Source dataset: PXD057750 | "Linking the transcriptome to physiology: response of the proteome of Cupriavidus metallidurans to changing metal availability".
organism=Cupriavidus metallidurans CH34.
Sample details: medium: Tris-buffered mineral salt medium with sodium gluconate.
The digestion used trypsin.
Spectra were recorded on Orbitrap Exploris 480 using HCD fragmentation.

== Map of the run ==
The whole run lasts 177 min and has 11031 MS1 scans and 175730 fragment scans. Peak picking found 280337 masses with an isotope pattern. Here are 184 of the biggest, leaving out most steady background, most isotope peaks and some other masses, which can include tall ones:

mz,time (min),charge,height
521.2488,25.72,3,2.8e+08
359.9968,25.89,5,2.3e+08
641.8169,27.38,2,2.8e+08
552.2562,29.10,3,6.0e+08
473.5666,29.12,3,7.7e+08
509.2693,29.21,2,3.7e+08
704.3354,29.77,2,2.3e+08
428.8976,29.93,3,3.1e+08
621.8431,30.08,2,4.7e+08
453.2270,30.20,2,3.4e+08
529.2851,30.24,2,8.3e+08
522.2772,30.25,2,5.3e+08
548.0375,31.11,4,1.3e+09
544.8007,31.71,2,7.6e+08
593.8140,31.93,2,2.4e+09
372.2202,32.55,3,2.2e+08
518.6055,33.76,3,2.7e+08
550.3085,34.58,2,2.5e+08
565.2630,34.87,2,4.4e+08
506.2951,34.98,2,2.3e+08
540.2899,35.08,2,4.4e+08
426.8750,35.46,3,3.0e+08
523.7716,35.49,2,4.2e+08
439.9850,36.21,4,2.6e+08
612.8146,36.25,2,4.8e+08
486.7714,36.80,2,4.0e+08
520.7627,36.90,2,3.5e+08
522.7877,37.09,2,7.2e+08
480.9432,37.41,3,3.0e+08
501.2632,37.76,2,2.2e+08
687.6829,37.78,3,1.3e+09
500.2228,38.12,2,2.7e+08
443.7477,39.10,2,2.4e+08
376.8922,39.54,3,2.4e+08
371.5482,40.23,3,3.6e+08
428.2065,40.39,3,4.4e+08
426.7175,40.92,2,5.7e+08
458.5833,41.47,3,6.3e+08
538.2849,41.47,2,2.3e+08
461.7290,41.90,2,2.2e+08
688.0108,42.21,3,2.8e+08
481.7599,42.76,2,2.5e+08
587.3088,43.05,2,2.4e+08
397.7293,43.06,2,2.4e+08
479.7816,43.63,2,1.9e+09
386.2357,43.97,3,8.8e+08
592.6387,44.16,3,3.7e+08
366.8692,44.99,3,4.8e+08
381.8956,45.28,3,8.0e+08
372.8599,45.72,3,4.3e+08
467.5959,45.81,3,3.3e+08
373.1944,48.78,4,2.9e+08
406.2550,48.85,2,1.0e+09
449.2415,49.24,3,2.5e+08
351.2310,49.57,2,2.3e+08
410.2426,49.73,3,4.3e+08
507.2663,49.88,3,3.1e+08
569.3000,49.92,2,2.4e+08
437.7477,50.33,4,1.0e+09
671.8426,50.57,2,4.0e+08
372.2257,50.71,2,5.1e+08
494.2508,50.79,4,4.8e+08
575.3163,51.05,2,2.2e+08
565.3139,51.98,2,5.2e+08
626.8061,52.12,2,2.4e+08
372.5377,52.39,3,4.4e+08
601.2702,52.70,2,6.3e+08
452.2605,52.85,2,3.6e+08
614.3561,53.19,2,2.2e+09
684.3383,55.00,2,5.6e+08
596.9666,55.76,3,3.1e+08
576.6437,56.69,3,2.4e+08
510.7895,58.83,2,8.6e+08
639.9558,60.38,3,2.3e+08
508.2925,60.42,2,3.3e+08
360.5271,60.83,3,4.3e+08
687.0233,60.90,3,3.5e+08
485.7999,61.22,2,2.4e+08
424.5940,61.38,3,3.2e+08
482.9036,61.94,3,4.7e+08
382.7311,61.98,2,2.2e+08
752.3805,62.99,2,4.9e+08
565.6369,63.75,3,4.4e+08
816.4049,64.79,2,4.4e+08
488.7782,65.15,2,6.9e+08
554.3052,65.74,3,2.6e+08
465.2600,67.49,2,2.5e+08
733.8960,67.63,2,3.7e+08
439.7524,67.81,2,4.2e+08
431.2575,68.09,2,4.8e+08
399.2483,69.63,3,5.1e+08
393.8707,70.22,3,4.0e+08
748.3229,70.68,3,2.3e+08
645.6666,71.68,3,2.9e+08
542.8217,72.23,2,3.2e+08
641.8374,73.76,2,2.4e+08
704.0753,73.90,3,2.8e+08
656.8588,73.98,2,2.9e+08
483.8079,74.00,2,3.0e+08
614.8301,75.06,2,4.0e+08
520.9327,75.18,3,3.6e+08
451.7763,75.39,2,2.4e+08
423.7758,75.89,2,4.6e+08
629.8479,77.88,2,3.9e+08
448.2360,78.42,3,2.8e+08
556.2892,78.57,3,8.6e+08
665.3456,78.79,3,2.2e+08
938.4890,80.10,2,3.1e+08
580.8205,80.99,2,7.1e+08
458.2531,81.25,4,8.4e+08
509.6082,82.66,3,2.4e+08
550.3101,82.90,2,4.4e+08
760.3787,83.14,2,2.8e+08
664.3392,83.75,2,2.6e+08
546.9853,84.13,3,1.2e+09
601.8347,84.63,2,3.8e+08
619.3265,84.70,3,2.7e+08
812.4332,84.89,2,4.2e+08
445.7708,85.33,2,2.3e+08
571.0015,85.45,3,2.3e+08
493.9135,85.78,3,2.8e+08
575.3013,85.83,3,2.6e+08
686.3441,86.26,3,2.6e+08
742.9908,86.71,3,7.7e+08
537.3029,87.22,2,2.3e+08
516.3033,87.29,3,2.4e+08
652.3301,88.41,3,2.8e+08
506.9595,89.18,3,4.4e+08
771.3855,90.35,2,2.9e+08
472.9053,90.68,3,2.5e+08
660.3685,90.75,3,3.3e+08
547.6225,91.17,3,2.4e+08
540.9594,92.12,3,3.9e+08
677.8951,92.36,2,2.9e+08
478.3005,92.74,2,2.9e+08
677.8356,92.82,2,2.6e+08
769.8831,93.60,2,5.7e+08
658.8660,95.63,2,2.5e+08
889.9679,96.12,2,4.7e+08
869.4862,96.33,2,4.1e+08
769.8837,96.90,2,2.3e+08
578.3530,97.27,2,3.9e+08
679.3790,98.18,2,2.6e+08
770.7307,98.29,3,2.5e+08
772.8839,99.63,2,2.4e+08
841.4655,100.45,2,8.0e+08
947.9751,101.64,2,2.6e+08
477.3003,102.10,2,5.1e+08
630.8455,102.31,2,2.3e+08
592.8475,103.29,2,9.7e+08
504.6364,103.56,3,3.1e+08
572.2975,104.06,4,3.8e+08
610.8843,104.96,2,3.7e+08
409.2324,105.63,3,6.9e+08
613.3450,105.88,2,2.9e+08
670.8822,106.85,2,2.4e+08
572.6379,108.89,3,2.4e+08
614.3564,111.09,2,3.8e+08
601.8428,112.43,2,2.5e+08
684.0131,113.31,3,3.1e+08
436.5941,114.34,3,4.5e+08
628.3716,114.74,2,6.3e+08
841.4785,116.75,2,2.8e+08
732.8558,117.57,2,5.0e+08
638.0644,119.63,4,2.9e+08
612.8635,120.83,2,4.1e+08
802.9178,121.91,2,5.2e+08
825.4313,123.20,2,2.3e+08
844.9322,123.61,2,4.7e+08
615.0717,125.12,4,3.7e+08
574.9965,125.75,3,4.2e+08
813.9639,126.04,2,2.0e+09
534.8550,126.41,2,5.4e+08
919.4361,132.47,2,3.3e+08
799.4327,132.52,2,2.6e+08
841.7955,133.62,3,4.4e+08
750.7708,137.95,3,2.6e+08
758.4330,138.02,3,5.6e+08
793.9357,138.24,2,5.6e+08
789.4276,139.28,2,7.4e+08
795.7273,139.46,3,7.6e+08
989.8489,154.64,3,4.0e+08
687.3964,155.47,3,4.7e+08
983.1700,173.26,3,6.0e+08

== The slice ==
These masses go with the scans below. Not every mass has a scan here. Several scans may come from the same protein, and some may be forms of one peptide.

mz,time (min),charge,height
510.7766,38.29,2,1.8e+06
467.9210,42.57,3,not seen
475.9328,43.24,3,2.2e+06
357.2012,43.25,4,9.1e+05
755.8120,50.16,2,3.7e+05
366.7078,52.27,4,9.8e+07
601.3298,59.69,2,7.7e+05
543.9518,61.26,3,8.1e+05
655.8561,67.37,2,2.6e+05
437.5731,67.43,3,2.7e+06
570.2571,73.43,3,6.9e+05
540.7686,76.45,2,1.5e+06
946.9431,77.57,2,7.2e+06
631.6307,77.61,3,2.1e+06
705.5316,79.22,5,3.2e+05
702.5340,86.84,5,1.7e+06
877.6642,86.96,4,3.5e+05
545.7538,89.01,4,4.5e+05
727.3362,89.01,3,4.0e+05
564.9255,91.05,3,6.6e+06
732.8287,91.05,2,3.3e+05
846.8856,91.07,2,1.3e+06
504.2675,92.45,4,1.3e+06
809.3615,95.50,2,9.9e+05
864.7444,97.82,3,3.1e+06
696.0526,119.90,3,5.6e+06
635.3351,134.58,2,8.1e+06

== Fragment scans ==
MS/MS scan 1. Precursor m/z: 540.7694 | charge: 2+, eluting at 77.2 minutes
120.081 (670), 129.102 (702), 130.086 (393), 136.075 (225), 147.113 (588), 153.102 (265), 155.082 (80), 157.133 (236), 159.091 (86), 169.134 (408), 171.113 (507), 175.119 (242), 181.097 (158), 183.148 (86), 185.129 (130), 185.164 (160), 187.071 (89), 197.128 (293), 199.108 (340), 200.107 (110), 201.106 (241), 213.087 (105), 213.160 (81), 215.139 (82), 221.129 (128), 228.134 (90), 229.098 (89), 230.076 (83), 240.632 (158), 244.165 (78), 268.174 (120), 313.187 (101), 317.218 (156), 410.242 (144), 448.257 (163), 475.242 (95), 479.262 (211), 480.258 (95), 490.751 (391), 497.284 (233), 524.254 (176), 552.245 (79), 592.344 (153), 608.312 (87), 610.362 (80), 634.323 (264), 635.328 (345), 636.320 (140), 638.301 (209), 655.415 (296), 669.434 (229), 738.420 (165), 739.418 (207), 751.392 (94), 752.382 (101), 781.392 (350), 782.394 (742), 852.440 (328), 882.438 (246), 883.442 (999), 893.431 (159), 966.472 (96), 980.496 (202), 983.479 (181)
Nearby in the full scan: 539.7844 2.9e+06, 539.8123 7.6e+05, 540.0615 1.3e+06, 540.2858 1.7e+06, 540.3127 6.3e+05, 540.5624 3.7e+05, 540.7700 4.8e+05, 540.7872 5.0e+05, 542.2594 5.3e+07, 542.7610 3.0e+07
Best match: PMTLYWGGR, probability 90%
Ion assignments: 136.075 [Imm-Y] | 159.091 [Imm-W] | 175.119 [y1] | 201.106 [a2] | 229.098 [b2] | 475.242 [y4] | 638.301 [y5] | 751.392 [y6] | 852.440 [y7] | 983.479 [y8]

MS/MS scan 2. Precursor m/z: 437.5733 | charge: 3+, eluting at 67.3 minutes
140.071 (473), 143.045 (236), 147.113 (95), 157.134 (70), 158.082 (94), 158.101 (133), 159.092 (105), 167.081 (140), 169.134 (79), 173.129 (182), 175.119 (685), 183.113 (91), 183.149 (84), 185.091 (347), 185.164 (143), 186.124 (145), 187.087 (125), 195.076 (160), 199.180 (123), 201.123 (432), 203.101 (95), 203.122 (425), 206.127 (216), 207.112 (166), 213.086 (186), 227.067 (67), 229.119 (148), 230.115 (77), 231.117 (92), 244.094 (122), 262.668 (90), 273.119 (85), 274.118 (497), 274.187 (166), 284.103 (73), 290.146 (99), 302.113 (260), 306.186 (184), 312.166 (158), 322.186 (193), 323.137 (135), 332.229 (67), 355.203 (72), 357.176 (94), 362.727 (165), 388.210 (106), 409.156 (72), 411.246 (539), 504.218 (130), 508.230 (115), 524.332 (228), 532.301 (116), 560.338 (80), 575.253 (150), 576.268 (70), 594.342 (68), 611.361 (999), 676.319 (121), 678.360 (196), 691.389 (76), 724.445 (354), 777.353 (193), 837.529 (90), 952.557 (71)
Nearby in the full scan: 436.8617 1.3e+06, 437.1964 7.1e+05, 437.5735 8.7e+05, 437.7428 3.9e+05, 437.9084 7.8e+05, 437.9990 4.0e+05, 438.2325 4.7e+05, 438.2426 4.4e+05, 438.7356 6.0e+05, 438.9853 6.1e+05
Best match: ETQDLLSIHVR, probability 99%
Ion assignments: 175.119 [y1] | 203.101 [a2] | 206.127 [y3^2] | 213.086 [b2-18] | 262.668 [y4^2] | 274.187 [y2] | 306.186 [y5^2] | 357.176 [int(QDL)] | 362.727 [y6^2] | 411.246 [y3] | 524.332 [y4] | 532.301 [y9-17^2] | 611.361 [y5] | 724.445 [y6] | 837.529 [y7] | 952.557 [y8]

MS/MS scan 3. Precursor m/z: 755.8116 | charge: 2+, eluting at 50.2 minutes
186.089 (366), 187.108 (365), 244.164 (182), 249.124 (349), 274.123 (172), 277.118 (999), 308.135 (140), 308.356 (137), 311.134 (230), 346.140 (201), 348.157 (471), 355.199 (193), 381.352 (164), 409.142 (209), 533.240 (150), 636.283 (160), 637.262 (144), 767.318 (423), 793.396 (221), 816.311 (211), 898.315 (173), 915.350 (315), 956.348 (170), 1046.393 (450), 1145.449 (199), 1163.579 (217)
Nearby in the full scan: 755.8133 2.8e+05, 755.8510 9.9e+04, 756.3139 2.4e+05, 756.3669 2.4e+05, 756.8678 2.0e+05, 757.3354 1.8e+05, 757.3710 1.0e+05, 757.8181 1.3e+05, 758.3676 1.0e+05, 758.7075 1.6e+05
Best match: GQDDRTSNDEM(ox)AR, probability 45%; alternatively something else, probability 55%
Ion assignments: 186.089 [b2] | 637.262 [y5]

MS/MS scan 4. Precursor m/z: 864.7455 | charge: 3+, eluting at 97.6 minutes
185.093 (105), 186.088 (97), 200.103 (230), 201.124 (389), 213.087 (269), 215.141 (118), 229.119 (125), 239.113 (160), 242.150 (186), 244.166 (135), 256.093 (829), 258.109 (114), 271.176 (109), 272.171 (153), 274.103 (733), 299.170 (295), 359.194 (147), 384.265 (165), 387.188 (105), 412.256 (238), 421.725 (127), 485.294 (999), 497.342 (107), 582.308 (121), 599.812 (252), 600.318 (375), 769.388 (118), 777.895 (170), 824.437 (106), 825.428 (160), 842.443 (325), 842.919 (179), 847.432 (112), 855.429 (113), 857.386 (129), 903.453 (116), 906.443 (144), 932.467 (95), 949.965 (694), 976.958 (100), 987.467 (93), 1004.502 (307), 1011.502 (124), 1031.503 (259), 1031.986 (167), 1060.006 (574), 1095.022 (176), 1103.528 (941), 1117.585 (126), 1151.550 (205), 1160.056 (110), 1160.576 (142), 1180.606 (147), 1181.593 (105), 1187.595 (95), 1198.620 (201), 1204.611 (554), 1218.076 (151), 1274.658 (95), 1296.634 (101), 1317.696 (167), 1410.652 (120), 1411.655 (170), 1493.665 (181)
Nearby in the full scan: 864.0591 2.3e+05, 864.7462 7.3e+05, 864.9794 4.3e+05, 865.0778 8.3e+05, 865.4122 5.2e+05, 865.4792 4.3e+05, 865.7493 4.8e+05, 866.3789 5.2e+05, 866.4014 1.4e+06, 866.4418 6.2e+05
Best match: GTDLSGYSQEQLDAVADELN(deam)GRPR, probability 98%
Ion assignments: 201.124 [int(LS)] | 229.119 [int(DL)] | 242.150 [int(QL)] | 256.093 [b3-18] | 258.109 [int(QE)] | 272.171 [y2] | 274.103 [b3] | 359.194 [a4] | 387.188 [b4] | 421.725 [y7^2] | 485.294 [y4] | 599.812 [y11^2] | 600.318 [y5] | 769.388 [y14-17^2] | 777.895 [y14^2] | 824.437 [y7-18] | 825.428 [y7-17] | 842.443 [y7] | 906.443 [y16^2] | 949.965 [y17^2] | 1011.502 [y9-17] | 1031.503 [y18^2] | 1060.006 [y19^2] | 1095.022 [y20-17^2] | 1103.528 [y20^2] | 1151.550 [y21-17^2] | 1160.056 [y21^2] | 1180.606 [y11-18] | 1181.593 [y11-17] | 1198.620 [y11] | 1296.634 [y12-17]

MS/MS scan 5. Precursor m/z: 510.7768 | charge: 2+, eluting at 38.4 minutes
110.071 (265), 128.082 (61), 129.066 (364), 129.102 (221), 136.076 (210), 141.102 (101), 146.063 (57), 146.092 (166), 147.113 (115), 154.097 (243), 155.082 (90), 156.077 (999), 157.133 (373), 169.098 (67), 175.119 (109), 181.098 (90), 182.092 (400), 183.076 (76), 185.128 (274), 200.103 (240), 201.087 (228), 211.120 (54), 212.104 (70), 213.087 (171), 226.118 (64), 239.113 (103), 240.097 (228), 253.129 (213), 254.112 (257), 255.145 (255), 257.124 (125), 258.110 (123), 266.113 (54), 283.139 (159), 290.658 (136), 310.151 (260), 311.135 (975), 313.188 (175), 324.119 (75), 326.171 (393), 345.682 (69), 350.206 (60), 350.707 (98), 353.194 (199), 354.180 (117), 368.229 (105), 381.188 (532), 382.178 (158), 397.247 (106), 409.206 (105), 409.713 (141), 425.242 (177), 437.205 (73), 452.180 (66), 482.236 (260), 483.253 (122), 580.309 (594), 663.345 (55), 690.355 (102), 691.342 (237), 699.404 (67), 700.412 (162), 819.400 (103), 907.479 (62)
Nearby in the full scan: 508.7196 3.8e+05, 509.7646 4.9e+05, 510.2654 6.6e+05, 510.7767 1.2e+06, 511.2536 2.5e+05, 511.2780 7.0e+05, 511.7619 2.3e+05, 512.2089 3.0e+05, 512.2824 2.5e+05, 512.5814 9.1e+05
Best match: LAQQPDLVH, probability 99%
Ion assignments: 110.071 [Imm-H] | 156.077 [y1] | 157.133 [a2] | 185.128 [b2] | 255.145 [y2] | 290.658 [y5^2] | 313.188 [b3] | 326.171 [int(PDL)] | 345.682 [y6-18^2] | 354.180 [int(QQP)] | 368.229 [y3] | 409.713 [y7-18^2] | 425.242 [int(PDLV)] | 483.253 [y4] | 580.309 [y5] | 690.355 [y6-18] | 691.342 [y6-17] | 819.400 [y7-17]

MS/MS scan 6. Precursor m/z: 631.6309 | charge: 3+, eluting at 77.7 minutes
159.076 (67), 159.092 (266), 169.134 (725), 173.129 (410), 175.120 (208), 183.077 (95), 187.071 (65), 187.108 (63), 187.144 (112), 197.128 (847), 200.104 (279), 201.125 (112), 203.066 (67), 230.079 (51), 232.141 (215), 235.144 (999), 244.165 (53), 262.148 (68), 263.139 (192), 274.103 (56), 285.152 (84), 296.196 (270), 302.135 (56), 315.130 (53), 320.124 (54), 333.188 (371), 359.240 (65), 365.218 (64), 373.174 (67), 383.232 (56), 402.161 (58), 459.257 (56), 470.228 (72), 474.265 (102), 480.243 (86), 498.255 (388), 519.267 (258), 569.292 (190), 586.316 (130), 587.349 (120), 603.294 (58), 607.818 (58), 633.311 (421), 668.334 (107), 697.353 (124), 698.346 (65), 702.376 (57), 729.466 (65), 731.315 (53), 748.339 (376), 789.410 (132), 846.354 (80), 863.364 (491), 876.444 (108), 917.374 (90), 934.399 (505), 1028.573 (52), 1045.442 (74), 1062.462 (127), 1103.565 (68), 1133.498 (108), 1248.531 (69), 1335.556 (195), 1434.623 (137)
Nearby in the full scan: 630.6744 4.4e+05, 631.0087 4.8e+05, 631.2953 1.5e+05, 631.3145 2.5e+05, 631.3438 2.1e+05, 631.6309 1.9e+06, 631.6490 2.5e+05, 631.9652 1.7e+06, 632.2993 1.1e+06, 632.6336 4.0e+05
Best match: YVPVVSDAQADDNWTGR, probability 99%
Ion assignments: 159.076 [int(TG)] | 159.092 [Imm-W] | 169.134 [int(VP-28)] | 175.120 [y1] | 187.071 [int(DA)] | 187.108 [int(VS)] | 197.128 [int(VP)] | 200.104 [int(AQ)] | 203.066 [int(SD)] | 230.079 [int(DN)] | 232.141 [y2] | 235.144 [a2] | 263.139 [b2] | 274.103 [int(SDA)] | 296.196 [int(VPV)] | 302.135 [int(VSD)] | 315.130 [int(DAQ)] | 333.188 [y3] | 373.174 [int(VSDA)] | 383.232 [int(PVVS)] | 402.161 [int(SDAQ)] | 459.257 [b4] | 498.255 [int(PVVSD)] | 519.267 [y4] | 569.292 [int(PVVSDA)] | 633.311 [y5] | 731.315 [y6-17] | 748.339 [y6] | 863.364 [y7] | 917.374 [y8-17] | 934.399 [y8] | 1045.442 [y9-17] | 1062.462 [y9] | 1133.498 [y10] | 1248.531 [y11] | 1335.556 [y12] | 1434.623 [y13]

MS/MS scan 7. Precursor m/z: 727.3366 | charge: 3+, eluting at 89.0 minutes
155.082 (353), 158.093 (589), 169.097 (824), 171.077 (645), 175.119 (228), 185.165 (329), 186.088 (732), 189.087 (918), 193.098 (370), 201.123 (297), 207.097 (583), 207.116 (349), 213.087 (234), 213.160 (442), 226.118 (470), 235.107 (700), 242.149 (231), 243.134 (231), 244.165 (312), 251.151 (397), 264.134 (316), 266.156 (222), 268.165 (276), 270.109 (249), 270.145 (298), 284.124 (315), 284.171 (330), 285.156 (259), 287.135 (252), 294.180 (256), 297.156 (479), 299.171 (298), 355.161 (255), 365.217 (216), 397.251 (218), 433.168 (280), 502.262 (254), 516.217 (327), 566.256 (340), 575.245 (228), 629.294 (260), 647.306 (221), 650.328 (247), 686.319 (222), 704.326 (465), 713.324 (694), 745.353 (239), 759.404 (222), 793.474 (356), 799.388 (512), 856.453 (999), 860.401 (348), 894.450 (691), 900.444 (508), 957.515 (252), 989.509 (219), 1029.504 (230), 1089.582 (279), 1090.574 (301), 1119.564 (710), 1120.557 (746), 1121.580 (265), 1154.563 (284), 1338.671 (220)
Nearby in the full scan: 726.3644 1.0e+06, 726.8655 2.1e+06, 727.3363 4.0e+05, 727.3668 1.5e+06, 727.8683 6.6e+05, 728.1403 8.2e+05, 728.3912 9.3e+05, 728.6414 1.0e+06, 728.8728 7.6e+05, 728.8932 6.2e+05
Best match: LHEDAFFADSFTSEADLHK, probability 90%
Ion assignments: 251.151 [b2] | 284.171 [y2] | 397.251 [y3] | 566.256 [b5] | 713.324 [b6] | 799.388 [y7] | 860.401 [b7] | 900.444 [y8] | 1029.504 [y9-18]

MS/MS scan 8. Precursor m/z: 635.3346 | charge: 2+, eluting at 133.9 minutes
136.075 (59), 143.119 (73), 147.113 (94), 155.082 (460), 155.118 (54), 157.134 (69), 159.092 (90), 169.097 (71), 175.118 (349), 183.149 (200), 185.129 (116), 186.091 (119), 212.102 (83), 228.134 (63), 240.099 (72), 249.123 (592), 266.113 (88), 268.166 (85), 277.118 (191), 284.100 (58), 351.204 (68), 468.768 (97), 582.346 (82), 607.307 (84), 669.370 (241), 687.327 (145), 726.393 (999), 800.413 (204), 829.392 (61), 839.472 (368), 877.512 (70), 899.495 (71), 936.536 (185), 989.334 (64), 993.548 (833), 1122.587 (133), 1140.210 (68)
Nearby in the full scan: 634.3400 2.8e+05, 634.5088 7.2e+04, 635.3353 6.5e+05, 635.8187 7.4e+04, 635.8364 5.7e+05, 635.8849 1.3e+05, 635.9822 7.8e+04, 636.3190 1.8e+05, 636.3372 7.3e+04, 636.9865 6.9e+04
Best match: FEGPLGSFFLR, probability 99%
Ion assignments: 155.082 [int(GP)] | 175.118 [y1] | 249.123 [a2] | 268.166 [int(GPL)] | 277.118 [b2] | 468.768 [y8^2] | 669.370 [y5] | 726.393 [y6] | 839.472 [y7] | 936.536 [y8] | 993.548 [y9] | 1122.587 [y10]

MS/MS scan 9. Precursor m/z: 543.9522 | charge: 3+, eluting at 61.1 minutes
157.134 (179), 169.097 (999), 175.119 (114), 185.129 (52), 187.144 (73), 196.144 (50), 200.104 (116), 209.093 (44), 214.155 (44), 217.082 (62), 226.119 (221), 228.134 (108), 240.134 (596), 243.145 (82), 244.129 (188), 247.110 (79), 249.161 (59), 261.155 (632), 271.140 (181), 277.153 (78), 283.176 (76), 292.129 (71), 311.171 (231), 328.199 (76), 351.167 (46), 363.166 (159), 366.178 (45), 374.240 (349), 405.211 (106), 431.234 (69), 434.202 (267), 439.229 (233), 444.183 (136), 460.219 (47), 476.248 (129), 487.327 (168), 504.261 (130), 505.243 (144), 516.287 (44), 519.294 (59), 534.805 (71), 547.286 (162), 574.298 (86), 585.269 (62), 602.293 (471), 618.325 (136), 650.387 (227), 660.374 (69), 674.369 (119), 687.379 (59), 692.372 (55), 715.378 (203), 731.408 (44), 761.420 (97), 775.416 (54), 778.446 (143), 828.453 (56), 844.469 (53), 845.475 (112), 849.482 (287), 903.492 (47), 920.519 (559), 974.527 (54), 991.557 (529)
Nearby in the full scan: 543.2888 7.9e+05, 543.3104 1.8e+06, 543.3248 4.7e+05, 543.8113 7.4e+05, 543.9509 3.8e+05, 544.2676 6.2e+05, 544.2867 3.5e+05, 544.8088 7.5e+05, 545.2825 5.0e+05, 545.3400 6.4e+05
Best match: AIVEHAAYTGITRPM, probability 80%; alternatively something else, probability 20%
Ion assignments: 157.134 [a2] | 185.129 [b2] | 247.110 [y2] | 311.171 [b6^2] | 504.261 [y4] | 674.369 [y6] | 692.372 [b7] | 775.416 [y7]

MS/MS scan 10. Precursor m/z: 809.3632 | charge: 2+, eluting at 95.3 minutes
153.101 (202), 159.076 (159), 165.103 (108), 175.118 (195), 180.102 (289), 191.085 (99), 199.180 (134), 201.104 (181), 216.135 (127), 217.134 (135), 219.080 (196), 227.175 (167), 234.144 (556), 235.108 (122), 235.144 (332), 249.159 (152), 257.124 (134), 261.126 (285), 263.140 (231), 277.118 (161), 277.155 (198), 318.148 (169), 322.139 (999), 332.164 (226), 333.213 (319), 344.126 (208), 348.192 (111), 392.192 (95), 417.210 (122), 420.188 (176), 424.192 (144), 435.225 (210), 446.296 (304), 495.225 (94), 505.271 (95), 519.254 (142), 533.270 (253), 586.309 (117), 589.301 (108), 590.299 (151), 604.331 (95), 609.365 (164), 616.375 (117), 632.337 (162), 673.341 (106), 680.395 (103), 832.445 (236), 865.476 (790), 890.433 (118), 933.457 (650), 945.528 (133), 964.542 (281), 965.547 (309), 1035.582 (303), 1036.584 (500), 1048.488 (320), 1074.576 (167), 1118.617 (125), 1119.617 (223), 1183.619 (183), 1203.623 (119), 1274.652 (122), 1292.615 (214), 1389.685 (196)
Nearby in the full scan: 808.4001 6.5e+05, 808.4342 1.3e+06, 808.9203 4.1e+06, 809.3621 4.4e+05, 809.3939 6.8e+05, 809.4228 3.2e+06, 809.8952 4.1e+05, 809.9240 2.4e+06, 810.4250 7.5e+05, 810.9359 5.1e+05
Best match: VYFC(cam)DPYSPWQR, probability 90%
Ion assignments: 175.118 [y1] | 235.144 [a2] | 263.140 [b2] | 392.192 [b3-18] | 586.309 [y4] | 673.341 [y5] | 933.457 [y7] | 1048.488 [y8]
Probably co-isolated: SAYLM(ox)AVGGAAYLVSK (2+, m/z 808.92): 159.076 [b2] | 234.144 [y2] | 322.139 [b3] | 333.213 [y3] | 435.225 [b4] | 446.296 [y4] | 680.395 [y6] | 865.476 [y9] | 964.542 [y10] | 1035.582 [y11]

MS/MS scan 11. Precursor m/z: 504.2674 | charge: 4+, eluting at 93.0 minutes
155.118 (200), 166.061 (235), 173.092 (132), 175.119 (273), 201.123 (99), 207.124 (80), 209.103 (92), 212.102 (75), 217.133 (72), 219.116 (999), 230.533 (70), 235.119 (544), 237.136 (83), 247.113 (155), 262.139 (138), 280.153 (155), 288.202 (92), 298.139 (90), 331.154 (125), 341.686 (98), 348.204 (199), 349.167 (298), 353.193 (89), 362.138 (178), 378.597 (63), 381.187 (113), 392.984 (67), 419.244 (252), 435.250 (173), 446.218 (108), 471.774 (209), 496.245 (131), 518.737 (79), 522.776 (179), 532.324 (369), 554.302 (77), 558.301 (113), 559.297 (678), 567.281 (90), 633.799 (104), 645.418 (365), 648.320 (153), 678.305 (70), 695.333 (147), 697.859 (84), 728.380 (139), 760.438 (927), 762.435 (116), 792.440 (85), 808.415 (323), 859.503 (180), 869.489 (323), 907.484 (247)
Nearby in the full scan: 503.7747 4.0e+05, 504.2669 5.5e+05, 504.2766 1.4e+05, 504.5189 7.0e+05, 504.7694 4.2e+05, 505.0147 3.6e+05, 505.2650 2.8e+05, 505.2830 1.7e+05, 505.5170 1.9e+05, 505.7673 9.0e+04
Best match: LPHPNPATAAHVLQAFSDK, probability 99%
Ion assignments: 262.139 [y2] | 280.153 [b5^2] | 348.204 [b3] | 349.167 [y3] | 381.187 [int(TAAH)] | 496.245 [y4] | 522.776 [y9^2] | 558.301 [y10^2] | 559.297 [b5] | 567.281 [y5] | 678.305 [y6-17] | 695.333 [y6] | 728.380 [y14^2] | 808.415 [y7] | 907.484 [y8]

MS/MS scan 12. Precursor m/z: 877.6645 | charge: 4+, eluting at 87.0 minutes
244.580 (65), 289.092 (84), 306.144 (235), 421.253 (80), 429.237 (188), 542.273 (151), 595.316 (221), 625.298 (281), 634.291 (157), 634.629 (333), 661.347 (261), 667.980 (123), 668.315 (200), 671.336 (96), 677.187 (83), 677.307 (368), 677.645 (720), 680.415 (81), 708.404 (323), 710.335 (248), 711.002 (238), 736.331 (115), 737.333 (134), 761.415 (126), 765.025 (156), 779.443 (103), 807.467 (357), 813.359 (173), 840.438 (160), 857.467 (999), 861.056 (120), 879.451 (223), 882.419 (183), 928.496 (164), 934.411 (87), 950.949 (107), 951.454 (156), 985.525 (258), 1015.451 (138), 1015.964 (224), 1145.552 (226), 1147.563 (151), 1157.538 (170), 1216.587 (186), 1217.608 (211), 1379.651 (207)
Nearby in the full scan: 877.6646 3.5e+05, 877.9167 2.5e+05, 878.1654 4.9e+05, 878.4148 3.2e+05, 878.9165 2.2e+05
Best match: TGFVHQAVMADHPDLSGHEVYAC(cam)GAPVMVNAAR, probability 90%
Ion assignments: 306.144 [b3] | 429.237 [y8^2] | 542.273 [b5] | 634.291 [b18^3] | 634.629 [b18^3+i] | 661.347 [y6] | 667.980 [y19^3] | 668.315 [y19^3+i] | 677.307 [b19^3] | 677.645 [b19^3+i] | 710.335 [b20^3] | 840.438 [b8] | 857.467 [y8] | 882.419 [b17^2] | 928.496 [y9] | 950.949 [b18^2] | 951.454 [b18^2+i] | 985.525 [y10] | 1015.451 [b19^2] | 1145.552 [y11] | 1157.538 [b11] | 1216.587 [y12] | 1379.651 [y13]

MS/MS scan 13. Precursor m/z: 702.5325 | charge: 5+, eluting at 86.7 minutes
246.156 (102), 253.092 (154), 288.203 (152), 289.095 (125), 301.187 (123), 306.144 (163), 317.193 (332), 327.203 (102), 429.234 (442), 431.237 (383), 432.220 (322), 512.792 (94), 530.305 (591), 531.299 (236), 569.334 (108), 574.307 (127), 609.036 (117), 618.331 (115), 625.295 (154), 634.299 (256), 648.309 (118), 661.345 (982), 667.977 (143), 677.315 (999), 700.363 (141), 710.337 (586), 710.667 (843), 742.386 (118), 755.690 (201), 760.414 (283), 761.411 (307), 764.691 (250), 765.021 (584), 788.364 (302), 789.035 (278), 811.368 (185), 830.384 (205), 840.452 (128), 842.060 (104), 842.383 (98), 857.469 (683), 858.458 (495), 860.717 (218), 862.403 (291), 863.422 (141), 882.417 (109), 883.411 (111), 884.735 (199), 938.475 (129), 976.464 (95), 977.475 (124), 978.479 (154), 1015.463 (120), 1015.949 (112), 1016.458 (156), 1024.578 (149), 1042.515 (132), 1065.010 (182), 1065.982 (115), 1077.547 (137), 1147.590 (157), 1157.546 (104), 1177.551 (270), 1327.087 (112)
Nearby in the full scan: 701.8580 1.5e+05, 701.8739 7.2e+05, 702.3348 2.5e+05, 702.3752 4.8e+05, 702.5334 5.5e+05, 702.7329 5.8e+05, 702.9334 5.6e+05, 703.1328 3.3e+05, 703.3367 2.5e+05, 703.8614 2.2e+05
Best match: TGFVHQAVMADHPDLSGHEVYAC(cam)GAPVMVNAAR picked at isotope +1, probability 99%
Ion assignments: 246.156 [y2] | 253.092 [int(DH)] | 289.095 [int(AC(cam)G)] | 306.144 [b3] | 317.193 [y3] | 429.234 [y8^2] | 431.237 [y4] | 530.305 [y5] | 634.299 [b18^3] | 661.345 [y6] | 677.315 [b19^3] | 710.337 [b20^3] | 710.667 [b20^3+i] | 760.414 [y7] | 761.411 [y7+i] | 764.691 [b21^3] | 765.021 [b21^3+i] | 788.364 [b22^3] | 857.469 [y8] | 860.717 [b24^3] | 882.417 [b17^2] | 1015.463 [b19^2] | 1042.515 [b10] | 1065.010 [b20^2] | 1157.546 [b11]

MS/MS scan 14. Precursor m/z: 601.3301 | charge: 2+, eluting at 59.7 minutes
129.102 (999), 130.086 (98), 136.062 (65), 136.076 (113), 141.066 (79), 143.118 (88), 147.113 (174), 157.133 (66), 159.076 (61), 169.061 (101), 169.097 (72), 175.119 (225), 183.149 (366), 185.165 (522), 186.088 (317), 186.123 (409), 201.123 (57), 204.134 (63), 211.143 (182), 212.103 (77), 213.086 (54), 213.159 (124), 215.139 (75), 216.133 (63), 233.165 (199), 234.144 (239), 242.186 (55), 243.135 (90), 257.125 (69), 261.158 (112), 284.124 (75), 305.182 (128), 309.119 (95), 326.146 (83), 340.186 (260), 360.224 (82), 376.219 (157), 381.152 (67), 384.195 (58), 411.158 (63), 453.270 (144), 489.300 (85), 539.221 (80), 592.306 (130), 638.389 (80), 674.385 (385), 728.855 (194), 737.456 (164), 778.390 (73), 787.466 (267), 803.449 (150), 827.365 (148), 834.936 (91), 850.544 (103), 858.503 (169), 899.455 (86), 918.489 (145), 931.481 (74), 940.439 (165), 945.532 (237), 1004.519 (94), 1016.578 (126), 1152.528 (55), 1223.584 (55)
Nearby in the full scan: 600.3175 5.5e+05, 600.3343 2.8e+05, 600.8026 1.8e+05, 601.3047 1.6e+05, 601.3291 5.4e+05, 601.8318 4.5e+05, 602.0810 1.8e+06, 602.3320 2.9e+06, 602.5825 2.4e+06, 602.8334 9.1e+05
Best match: ANASAIGTLVER, probability 99%
Ion assignments: 169.061 [b2-17] | 175.119 [y1] | 186.088 [b2] | 257.125 [b3] | 326.146 [b4-18] | 674.385 [y6] | 787.466 [y7] | 858.503 [y8] | 945.532 [y9] | 1016.578 [y10]

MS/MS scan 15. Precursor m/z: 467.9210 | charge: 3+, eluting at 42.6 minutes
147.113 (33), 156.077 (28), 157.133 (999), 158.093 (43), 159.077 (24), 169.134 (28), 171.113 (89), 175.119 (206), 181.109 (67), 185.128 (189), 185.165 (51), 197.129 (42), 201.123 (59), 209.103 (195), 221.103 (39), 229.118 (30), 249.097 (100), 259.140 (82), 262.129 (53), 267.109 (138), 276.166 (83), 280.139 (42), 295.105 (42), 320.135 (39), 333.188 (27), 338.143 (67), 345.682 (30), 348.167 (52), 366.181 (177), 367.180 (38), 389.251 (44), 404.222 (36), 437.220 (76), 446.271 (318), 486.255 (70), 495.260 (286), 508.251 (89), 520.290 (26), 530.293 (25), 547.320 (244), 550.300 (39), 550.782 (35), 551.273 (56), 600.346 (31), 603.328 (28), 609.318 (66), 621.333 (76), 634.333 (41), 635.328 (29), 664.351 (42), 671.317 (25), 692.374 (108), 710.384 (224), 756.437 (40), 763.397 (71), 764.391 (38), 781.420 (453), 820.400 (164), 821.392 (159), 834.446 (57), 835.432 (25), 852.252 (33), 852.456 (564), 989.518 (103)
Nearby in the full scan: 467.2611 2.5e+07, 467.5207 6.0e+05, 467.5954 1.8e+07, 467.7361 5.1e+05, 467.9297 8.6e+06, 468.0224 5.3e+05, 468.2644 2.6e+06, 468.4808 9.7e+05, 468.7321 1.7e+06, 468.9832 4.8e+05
Best match: AIVEHAAYTGITR, probability 99%
Ion assignments: 157.133 [a2] | 158.093 [y1-17] | 159.077 [int(TG)] | 171.113 [int(GI)] | 175.119 [y1] | 181.109 [int(HA-28)] | 185.128 [b2] | 201.123 [int(VE-28)] | 209.103 [int(HA)] | 229.118 [int(VE)] | 249.097 [int(EH-18)] | 259.140 [y2-17] | 267.109 [int(EH)] | 276.166 [y2] | 280.139 [int(HAA)] | 389.251 [y3] | 446.271 [y4] | 486.255 [y9-18^2] | 495.260 [y9^2] | 530.293 [y5-17] | 547.320 [y5] | 550.300 [b5] | 550.782 [y10-18^2] | 551.273 [y10-17^2] | 603.328 [b6-18] | 609.318 [y11^2] | 621.333 [b6] | 692.374 [b7] | 710.384 [y6] | 764.391 [y7-17] | 781.420 [y7] | 834.446 [y8-18] | 835.432 [y8-17] | 852.456 [y8] | 989.518 [y9]

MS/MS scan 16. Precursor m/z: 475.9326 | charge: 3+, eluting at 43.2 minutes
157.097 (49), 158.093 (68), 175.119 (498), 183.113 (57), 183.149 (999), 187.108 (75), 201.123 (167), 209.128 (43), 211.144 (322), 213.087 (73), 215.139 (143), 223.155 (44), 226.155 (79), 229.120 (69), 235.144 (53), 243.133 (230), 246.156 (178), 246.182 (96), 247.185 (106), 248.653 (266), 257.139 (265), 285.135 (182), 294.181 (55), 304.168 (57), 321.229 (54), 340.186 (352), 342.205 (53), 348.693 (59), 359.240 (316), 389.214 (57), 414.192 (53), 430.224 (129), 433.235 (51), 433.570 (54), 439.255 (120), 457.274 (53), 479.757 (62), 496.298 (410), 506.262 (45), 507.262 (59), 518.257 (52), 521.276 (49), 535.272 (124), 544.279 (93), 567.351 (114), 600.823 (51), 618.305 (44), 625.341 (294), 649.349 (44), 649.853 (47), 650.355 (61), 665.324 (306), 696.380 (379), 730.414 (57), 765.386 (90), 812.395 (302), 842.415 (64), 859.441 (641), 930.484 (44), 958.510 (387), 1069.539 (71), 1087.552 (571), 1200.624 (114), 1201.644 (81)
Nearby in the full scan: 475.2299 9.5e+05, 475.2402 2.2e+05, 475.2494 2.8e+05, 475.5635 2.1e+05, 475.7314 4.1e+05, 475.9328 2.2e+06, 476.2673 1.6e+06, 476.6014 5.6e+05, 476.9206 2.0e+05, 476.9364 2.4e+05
Best match: KPIEVYAEHLAR, probability 99%
Ion assignments: 158.093 [y1-17] | 175.119 [y1] | 183.149 [int(PI-28)] | 201.123 [int(EV-28)] | 209.128 [b2-17] | 211.144 [int(PI)] | 215.139 [int(IE-28)] | 226.155 [b2] | 229.120 [int(EV)] | 243.133 [int(IE)] | 246.156 [y2] | 248.653 [y4^2] | 304.168 [y5-18^2] | 321.229 [b3-18] | 340.186 [int(PIE)] | 348.693 [y6^2] | 359.240 [y3] | 430.224 [y7^2] | 433.235 [y11^3] | 433.570 [y11^3+i] | 439.255 [int(PIEV)] | 479.757 [y8^2] | 496.298 [y4] | 535.272 [y9-18^2] | 544.279 [y9^2] | 567.351 [b5] | 600.823 [y10^2] | 625.341 [y5] | 649.349 [y11^2] | 649.853 [y11^2+i] | 650.355 [y11^2+2i] | 696.380 [y6] | 730.414 [b6] | 842.415 [y7-17] | 859.441 [y7] | 930.484 [b8] | 958.510 [y8] | 1069.539 [y9-18] | 1087.552 [y9]
Probably co-isolated: HFFEVDR (2+, m/z 475.23): 285.135 [b2] | 389.214 [y3] | 518.257 [y4] | 665.324 [y5] | 812.395 [y6]

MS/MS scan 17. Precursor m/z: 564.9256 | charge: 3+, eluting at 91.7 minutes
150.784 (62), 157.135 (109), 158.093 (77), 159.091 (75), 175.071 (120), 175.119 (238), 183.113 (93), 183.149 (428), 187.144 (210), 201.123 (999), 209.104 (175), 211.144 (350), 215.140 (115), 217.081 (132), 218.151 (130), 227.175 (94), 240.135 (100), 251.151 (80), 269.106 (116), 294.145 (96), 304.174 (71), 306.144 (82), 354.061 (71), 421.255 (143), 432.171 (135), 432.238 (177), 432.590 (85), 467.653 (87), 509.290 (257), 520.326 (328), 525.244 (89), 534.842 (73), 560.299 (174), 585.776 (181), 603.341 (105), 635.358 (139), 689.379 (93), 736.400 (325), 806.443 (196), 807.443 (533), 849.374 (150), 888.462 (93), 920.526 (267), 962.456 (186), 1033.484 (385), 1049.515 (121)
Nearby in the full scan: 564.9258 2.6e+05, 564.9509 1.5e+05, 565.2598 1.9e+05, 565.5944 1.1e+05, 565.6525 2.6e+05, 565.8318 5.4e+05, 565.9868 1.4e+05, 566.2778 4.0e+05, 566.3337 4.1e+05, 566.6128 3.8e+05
Best match: DLYMHALC(cam)EQWAR, probability 99%
Ion assignments: 158.093 [y1-17] | 159.091 [Imm-W] | 175.119 [y1] | 201.123 [a2] | 432.171 [int(YMH)] | 432.238 [y3] | 560.299 [y4] | 585.776 [y9^2] | 849.374 [y6] | 962.456 [y7] | 1033.484 [y8]

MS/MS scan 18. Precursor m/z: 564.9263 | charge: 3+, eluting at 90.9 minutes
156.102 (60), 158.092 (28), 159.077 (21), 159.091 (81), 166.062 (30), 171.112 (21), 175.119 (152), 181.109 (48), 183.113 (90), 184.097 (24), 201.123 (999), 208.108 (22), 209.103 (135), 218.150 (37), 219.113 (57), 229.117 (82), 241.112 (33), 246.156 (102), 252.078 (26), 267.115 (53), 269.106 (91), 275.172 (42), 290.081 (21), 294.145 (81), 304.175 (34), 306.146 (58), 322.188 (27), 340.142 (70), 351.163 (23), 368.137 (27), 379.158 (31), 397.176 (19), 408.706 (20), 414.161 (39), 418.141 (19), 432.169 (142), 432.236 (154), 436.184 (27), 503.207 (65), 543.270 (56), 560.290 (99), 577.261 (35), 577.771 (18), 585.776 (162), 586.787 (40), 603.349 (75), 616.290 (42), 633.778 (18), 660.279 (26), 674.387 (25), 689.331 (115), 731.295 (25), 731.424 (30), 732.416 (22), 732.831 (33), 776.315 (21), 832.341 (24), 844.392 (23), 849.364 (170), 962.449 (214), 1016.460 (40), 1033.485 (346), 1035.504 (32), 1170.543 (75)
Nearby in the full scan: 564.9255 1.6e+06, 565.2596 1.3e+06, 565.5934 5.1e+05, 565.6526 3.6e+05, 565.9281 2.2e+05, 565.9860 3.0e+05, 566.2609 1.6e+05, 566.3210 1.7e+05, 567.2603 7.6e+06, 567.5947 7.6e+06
Same precursor as scan 17. The peaks in common include that scan's y1, y3, y4, y6, y7, y8 and y9^2.
Best match: DLYMHALC(cam)EQWAR, probability 99%
Ion assignments: 158.092 [y1-17] | 159.091 [Imm-W] | 175.119 [y1] | 181.109 [int(HA-28)] | 201.123 [a2] | 208.108 [y3-17^2] | 209.103 [int(HA)] | 229.117 [b2] | 241.112 [int(MH-28)] | 246.156 [y2] | 269.106 [int(MH)] | 290.081 [int(C(cam)E)] | 322.188 [int(HAL)] | 340.142 [int(MHA)] | 418.141 [int(C(cam)EQ)] | 432.169 [int(YMH)] | 432.236 [y3] | 503.207 [int(YMHA)] | 543.270 [y4-17] | 560.290 [y4] | 577.261 [y9-17^2] | 585.776 [y9^2] | 660.279 [b5] | 689.331 [y5] | 732.831 [y11^2] | 832.341 [y6-17] | 844.392 [b7] | 849.364 [y6] | 962.449 [y7] | 1016.460 [y8-17] | 1033.485 [y8] | 1170.543 [y9]

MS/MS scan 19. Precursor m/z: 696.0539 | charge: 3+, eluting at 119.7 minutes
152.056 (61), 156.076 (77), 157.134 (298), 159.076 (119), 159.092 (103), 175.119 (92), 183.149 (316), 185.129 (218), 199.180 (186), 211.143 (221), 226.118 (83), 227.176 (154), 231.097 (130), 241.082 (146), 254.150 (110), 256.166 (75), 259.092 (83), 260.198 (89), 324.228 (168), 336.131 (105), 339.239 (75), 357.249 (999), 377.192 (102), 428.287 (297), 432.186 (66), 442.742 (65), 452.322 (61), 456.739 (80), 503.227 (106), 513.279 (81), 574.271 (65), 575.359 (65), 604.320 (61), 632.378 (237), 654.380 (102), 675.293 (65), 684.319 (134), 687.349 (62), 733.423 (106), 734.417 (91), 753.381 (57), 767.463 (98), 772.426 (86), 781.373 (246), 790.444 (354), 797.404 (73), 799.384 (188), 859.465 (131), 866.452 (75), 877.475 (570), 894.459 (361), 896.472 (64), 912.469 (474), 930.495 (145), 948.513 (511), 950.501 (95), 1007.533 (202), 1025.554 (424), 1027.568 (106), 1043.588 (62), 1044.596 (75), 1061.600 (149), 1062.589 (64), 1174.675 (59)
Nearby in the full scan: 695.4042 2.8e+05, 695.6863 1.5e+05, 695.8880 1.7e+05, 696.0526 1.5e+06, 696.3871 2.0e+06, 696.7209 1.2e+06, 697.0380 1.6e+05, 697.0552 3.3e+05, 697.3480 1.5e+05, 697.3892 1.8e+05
Best match: EESDKPIILLASGTGFAPIK, probability 99%
Ion assignments: 157.134 [int(LA-28)] | 159.076 [int(AS)] | 183.149 [int(PI-28)] | 185.129 [int(LA)] | 199.180 [int(II-28)] | 211.143 [int(PI)] | 227.176 [int(II)] | 231.097 [a2] | 241.082 [b2-18] | 259.092 [b2] | 260.198 [y2] | 324.228 [int(PII)] | 339.239 [y3-18] | 357.249 [y3] | 428.287 [y4] | 452.322 [int(KPII)] | 456.739 [b8^2] | 513.279 [b9^2] | 575.359 [y5] | 632.378 [y6] | 733.423 [y7] | 781.373 [b7-18] | 790.444 [y8] | 799.384 [b7] | 859.465 [y9-18] | 877.475 [y9] | 894.459 [b8-18] | 912.469 [b8] | 930.495 [y10-18] | 948.513 [y10] | 1007.533 [b9-18] | 1025.554 [b9] | 1043.588 [y11-18] | 1044.596 [y11-18+i] | 1061.600 [y11] | 1174.675 [y12]

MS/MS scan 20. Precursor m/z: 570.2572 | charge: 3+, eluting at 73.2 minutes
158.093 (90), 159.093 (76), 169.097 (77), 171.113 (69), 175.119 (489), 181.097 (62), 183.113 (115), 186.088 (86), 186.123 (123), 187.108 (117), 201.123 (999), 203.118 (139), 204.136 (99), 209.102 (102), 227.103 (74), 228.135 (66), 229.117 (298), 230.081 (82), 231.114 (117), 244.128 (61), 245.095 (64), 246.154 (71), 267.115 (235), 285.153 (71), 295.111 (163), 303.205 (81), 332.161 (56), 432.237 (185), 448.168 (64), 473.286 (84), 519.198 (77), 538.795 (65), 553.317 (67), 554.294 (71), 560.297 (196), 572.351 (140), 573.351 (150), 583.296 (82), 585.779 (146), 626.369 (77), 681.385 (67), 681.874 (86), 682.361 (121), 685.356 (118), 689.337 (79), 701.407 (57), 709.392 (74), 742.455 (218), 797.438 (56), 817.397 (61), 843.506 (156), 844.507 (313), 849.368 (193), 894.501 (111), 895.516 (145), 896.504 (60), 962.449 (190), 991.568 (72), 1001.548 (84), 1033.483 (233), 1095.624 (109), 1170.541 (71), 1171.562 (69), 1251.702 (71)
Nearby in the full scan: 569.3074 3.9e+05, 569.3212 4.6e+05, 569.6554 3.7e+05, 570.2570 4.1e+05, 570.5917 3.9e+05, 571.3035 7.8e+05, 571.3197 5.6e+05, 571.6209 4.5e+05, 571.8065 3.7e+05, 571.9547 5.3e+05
Relative to scan 18, this peptide measures about 15.99 Da heavier. Shared peaks include scan 18's y3, y4, y5, y6, y7, y8, y9 and y9^2.
Best match: DLYM(ox)HALC(cam)EQWAR, probability 99%
Ion assignments: 158.093 [y1-17] | 159.093 [Imm-W] | 175.119 [y1] | 201.123 [a2] | 229.117 [b2] | 246.154 [y2] | 432.237 [y3] | 448.168 [int(YM(ox)H)] | 560.297 [y4] | 585.779 [y9^2] | 689.337 [y5] | 849.368 [y6] | 962.449 [y7] | 1033.483 [y8] | 1170.541 [y9]
Probably co-isolated: M(ox)FTGIVAAVGR (2+, m/z 569.31): 295.111 [b2] | 473.286 [y5] | 572.351 [y6] | 742.455 [y8] | 843.506 [y9]

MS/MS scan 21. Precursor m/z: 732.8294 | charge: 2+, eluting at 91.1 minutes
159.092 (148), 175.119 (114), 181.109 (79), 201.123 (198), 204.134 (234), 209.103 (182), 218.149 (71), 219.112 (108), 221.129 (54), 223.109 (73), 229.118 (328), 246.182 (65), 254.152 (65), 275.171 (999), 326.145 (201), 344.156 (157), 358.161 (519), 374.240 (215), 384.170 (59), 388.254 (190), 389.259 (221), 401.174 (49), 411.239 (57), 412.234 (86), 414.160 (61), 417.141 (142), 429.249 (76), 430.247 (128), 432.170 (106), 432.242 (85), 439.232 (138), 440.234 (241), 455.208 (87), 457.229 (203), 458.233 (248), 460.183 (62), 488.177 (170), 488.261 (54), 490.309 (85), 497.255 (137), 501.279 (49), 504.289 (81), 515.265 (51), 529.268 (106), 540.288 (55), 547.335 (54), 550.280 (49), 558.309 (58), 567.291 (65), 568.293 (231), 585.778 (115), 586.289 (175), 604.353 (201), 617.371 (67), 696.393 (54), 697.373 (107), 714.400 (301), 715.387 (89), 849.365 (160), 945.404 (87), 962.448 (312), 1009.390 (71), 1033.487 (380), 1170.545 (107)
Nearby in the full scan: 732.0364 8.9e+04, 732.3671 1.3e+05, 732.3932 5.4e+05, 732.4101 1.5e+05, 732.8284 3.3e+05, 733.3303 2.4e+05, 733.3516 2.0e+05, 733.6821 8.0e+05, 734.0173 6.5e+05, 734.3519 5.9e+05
Against scan 17, the neutral mass is about 228.11 Da lighter. The two peak together, so the shorter may have broken off the longer in the ion source. Shared peaks include that scan's y1, y6, y7, y8 and y9^2.
Best match: YMHALC(cam)EQWAR, probability 99%
Ion assignments: 159.092 [Imm-W] | 175.119 [y1] | 414.160 [b3-18] | 432.170 [b3] | 585.778 [y9^2] | 849.365 [y6] | 962.448 [y7] | 1033.487 [y8] | 1170.545 [y9]

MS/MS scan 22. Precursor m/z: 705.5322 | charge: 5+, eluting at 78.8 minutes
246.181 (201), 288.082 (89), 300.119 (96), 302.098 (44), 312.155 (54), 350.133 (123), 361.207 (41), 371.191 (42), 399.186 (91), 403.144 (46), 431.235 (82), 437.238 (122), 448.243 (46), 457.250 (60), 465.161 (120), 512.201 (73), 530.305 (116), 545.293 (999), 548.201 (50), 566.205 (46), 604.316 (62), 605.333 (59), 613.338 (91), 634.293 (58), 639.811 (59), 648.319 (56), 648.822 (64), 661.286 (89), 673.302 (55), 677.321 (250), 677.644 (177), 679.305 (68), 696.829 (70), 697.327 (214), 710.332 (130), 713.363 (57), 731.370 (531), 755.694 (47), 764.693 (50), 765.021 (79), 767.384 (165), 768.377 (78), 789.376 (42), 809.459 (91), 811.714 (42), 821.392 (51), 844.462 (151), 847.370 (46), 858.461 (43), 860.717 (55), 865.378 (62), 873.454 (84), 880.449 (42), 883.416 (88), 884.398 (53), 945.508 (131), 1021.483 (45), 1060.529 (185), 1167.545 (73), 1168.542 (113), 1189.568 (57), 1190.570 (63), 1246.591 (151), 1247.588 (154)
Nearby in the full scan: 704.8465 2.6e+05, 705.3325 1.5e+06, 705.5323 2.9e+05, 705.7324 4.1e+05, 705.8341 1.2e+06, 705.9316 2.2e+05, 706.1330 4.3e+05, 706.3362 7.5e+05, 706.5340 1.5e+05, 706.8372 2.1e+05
Against scan 12, this peptide measures about 16.00 Da heavier. Recurring here: scan 12's b18^3, b19^3 and b20^3. Moved by the same mass, divided by the ion's charge: that scan's y8 to 873.454, y8^2 to 437.238.
Best match: TGFVHQAVMADHPDLSGHEVYAC(cam)GAPVM(ox)VNAAR, probability 90%
Ion assignments: 371.191 [b7^2] | 431.235 [y4] | 437.238 [y8^2] | 530.305 [y5] | 613.338 [y6-64] | 634.293 [b18^3] | 677.321 [b19^3] | 710.332 [b20^3] | 764.693 [b21^3] | 765.021 [b21^3+i] | 809.459 [y8-64] | 860.717 [b24^3] | 873.454 [y8] | 884.398 [b25^3]
Probably co-isolated: YGEDTLWPSDVK (2+, m/z 705.33): 246.181 [y2] | 350.133 [b3] | 361.207 [y3] | 448.243 [y4] | 465.161 [b4] | 545.293 [y5] | 731.370 [y6] | 844.462 [y7] | 865.378 [b7] | 945.508 [y8] | 1060.529 [y9] | 1189.568 [y10] | 1246.591 [y11]

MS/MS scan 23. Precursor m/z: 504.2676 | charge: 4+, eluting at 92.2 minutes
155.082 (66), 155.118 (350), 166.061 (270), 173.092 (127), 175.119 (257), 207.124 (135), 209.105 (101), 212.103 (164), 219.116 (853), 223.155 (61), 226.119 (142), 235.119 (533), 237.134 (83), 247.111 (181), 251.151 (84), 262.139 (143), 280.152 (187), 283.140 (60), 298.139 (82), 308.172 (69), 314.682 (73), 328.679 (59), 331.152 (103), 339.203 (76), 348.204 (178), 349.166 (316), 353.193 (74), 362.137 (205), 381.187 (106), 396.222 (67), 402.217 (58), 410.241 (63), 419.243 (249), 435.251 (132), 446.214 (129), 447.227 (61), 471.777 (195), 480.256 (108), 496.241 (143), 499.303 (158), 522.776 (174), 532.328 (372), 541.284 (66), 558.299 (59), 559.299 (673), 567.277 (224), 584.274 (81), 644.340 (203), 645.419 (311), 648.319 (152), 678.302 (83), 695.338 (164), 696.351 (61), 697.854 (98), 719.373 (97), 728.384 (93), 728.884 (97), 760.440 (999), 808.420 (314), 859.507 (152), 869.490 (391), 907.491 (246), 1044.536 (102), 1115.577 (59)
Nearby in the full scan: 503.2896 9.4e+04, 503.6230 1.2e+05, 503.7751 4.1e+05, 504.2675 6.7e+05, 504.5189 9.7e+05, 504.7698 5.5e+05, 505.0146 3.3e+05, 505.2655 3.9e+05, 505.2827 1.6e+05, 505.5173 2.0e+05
The same precursor as scan 11. Recurring here: that scan's y4, y5, y6, y7, y8, y9^2, y10^2 and y14^2.
Best match: LPHPNPATAAHVLQAFSDK, probability 99%
Ion assignments: 262.139 [y2] | 280.152 [b5^2] | 283.140 [int(NPA)] | 308.172 [int(AHV)] | 328.679 [b6^2] | 348.204 [b3] | 349.166 [y3] | 381.187 [int(TAAH)] | 446.214 [int(PHPN)] | 496.241 [y4] | 522.776 [y9^2] | 541.284 [b5-18] | 558.299 [y10^2] | 559.299 [b5] | 567.277 [y5] | 644.340 [y12^2] | 678.302 [y6-17] | 695.338 [y6] | 719.373 [y14-18^2] | 728.384 [y14^2] | 728.884 [y14^2+i] | 808.420 [y7] | 907.491 [y8] | 1044.536 [y9] | 1115.577 [y10]

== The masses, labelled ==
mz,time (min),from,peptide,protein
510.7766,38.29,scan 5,LAQQPDLVH,tnpA
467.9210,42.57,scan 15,AIVEHAAYTGITR,Ferredoxin:Oxidoreductase FAD/NAD(P)-binding:Oxidoreductase FAD-binding region (Q1LJE2)
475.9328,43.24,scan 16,KPIEVYAEHLAR,tnpA
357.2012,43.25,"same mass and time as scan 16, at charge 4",KPIEVYAEHLAR,tnpA
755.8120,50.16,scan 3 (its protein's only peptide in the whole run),GQDDRTSNDEM(ox)AR (only a guess),"TonB-like protein (Q1LIU9), if the peptide is right (rests on one peptide)"
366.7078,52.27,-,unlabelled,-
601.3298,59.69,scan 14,ANASAIGTLVER,tnpA
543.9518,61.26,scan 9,AIVEHAAYTGITRPM (uncertain),"Ferredoxin:Oxidoreductase FAD/NAD(P)-binding:Oxidoreductase FAD-binding region (Q1LJE2), if the peptide is right"
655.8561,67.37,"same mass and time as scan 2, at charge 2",ETQDLLSIHVR,tnpA
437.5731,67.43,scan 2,ETQDLLSIHVR,tnpA
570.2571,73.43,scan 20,DLYM(ox)HALC(cam)EQWAR,Ferredoxin:Oxidoreductase FAD/NAD(P)-binding:Oxidoreductase FAD-binding region (Q1LJE2)
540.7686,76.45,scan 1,PMTLYWGGR,Ferredoxin:Oxidoreductase FAD/NAD(P)-binding:Oxidoreductase FAD-binding region (Q1LJE2)
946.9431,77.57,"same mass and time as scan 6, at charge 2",YVPVVSDAQADDNWTGR,Ferredoxin:Oxidoreductase FAD/NAD(P)-binding:Oxidoreductase FAD-binding region (Q1LJE2)
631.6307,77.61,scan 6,YVPVVSDAQADDNWTGR,Ferredoxin:Oxidoreductase FAD/NAD(P)-binding:Oxidoreductase FAD-binding region (Q1LJE2)
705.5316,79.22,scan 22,TGFVHQAVMADHPDLSGHEVYAC(cam)GAPVM(ox)VNAAR,Ferredoxin:Oxidoreductase FAD/NAD(P)-binding:Oxidoreductase FAD-binding region (Q1LJE2)
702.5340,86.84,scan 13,TGFVHQAVMADHPDLSGHEVYAC(cam)GAPVMVNAAR picked at isotope +1,Ferredoxin:Oxidoreductase FAD/NAD(P)-binding:Oxidoreductase FAD-binding region (Q1LJE2)
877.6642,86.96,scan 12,TGFVHQAVMADHPDLSGHEVYAC(cam)GAPVMVNAAR,Ferredoxin:Oxidoreductase FAD/NAD(P)-binding:Oxidoreductase FAD-binding region (Q1LJE2)
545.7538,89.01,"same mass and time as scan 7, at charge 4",LHEDAFFADSFTSEADLHK,Ferredoxin:Oxidoreductase FAD/NAD(P)-binding:Oxidoreductase FAD-binding region (Q1LJE2)
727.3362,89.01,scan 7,LHEDAFFADSFTSEADLHK,Ferredoxin:Oxidoreductase FAD/NAD(P)-binding:Oxidoreductase FAD-binding region (Q1LJE2)
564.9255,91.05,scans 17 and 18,DLYMHALC(cam)EQWAR,Ferredoxin:Oxidoreductase FAD/NAD(P)-binding:Oxidoreductase FAD-binding region (Q1LJE2)
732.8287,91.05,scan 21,YMHALC(cam)EQWAR,Ferredoxin:Oxidoreductase FAD/NAD(P)-binding:Oxidoreductase FAD-binding region (Q1LJE2)
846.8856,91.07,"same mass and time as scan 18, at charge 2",DLYMHALC(cam)EQWAR,Ferredoxin:Oxidoreductase FAD/NAD(P)-binding:Oxidoreductase FAD-binding region (Q1LJE2)
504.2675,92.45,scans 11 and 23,LPHPNPATAAHVLQAFSDK,tnpA
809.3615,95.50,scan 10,VYFC(cam)DPYSPWQR,tnpA
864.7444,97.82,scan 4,GTDLSGYSQEQLDAVADELN(deam)GRPR,tnpA
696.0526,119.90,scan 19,EESDKPIILLASGTGFAPIK,Ferredoxin:Oxidoreductase FAD/NAD(P)-binding:Oxidoreductase FAD-binding region (Q1LJE2)
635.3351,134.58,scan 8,FEGPLGSFFLR,Ferredoxin:Oxidoreductase FAD/NAD(P)-binding:Oxidoreductase FAD-binding region (Q1LJE2)

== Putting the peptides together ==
- Scans 1, 6, 7, 8, 12, 13, 15, 17, 18, 19, 20, 21 and 22: 9 peptides of Ferredoxin:Oxidoreductase FAD/NAD(P)-binding:Oxidoreductase FAD-binding region (Rmet_2861, Q1LJE2). These scans cover residues 196-248, 252-264, 271-320 and 329-347 of its 351 residues. Scan 9 may belong here too.
- Scans 2, 4, 5, 10, 11, 14, 16 and 23: 7 peptides of Transposase IS1088 (tnpA, Q1LB62). These scans cover residues 159-169, 191-202, 212-230, 264-275, 292-315 and 322-342 of its 342 residues.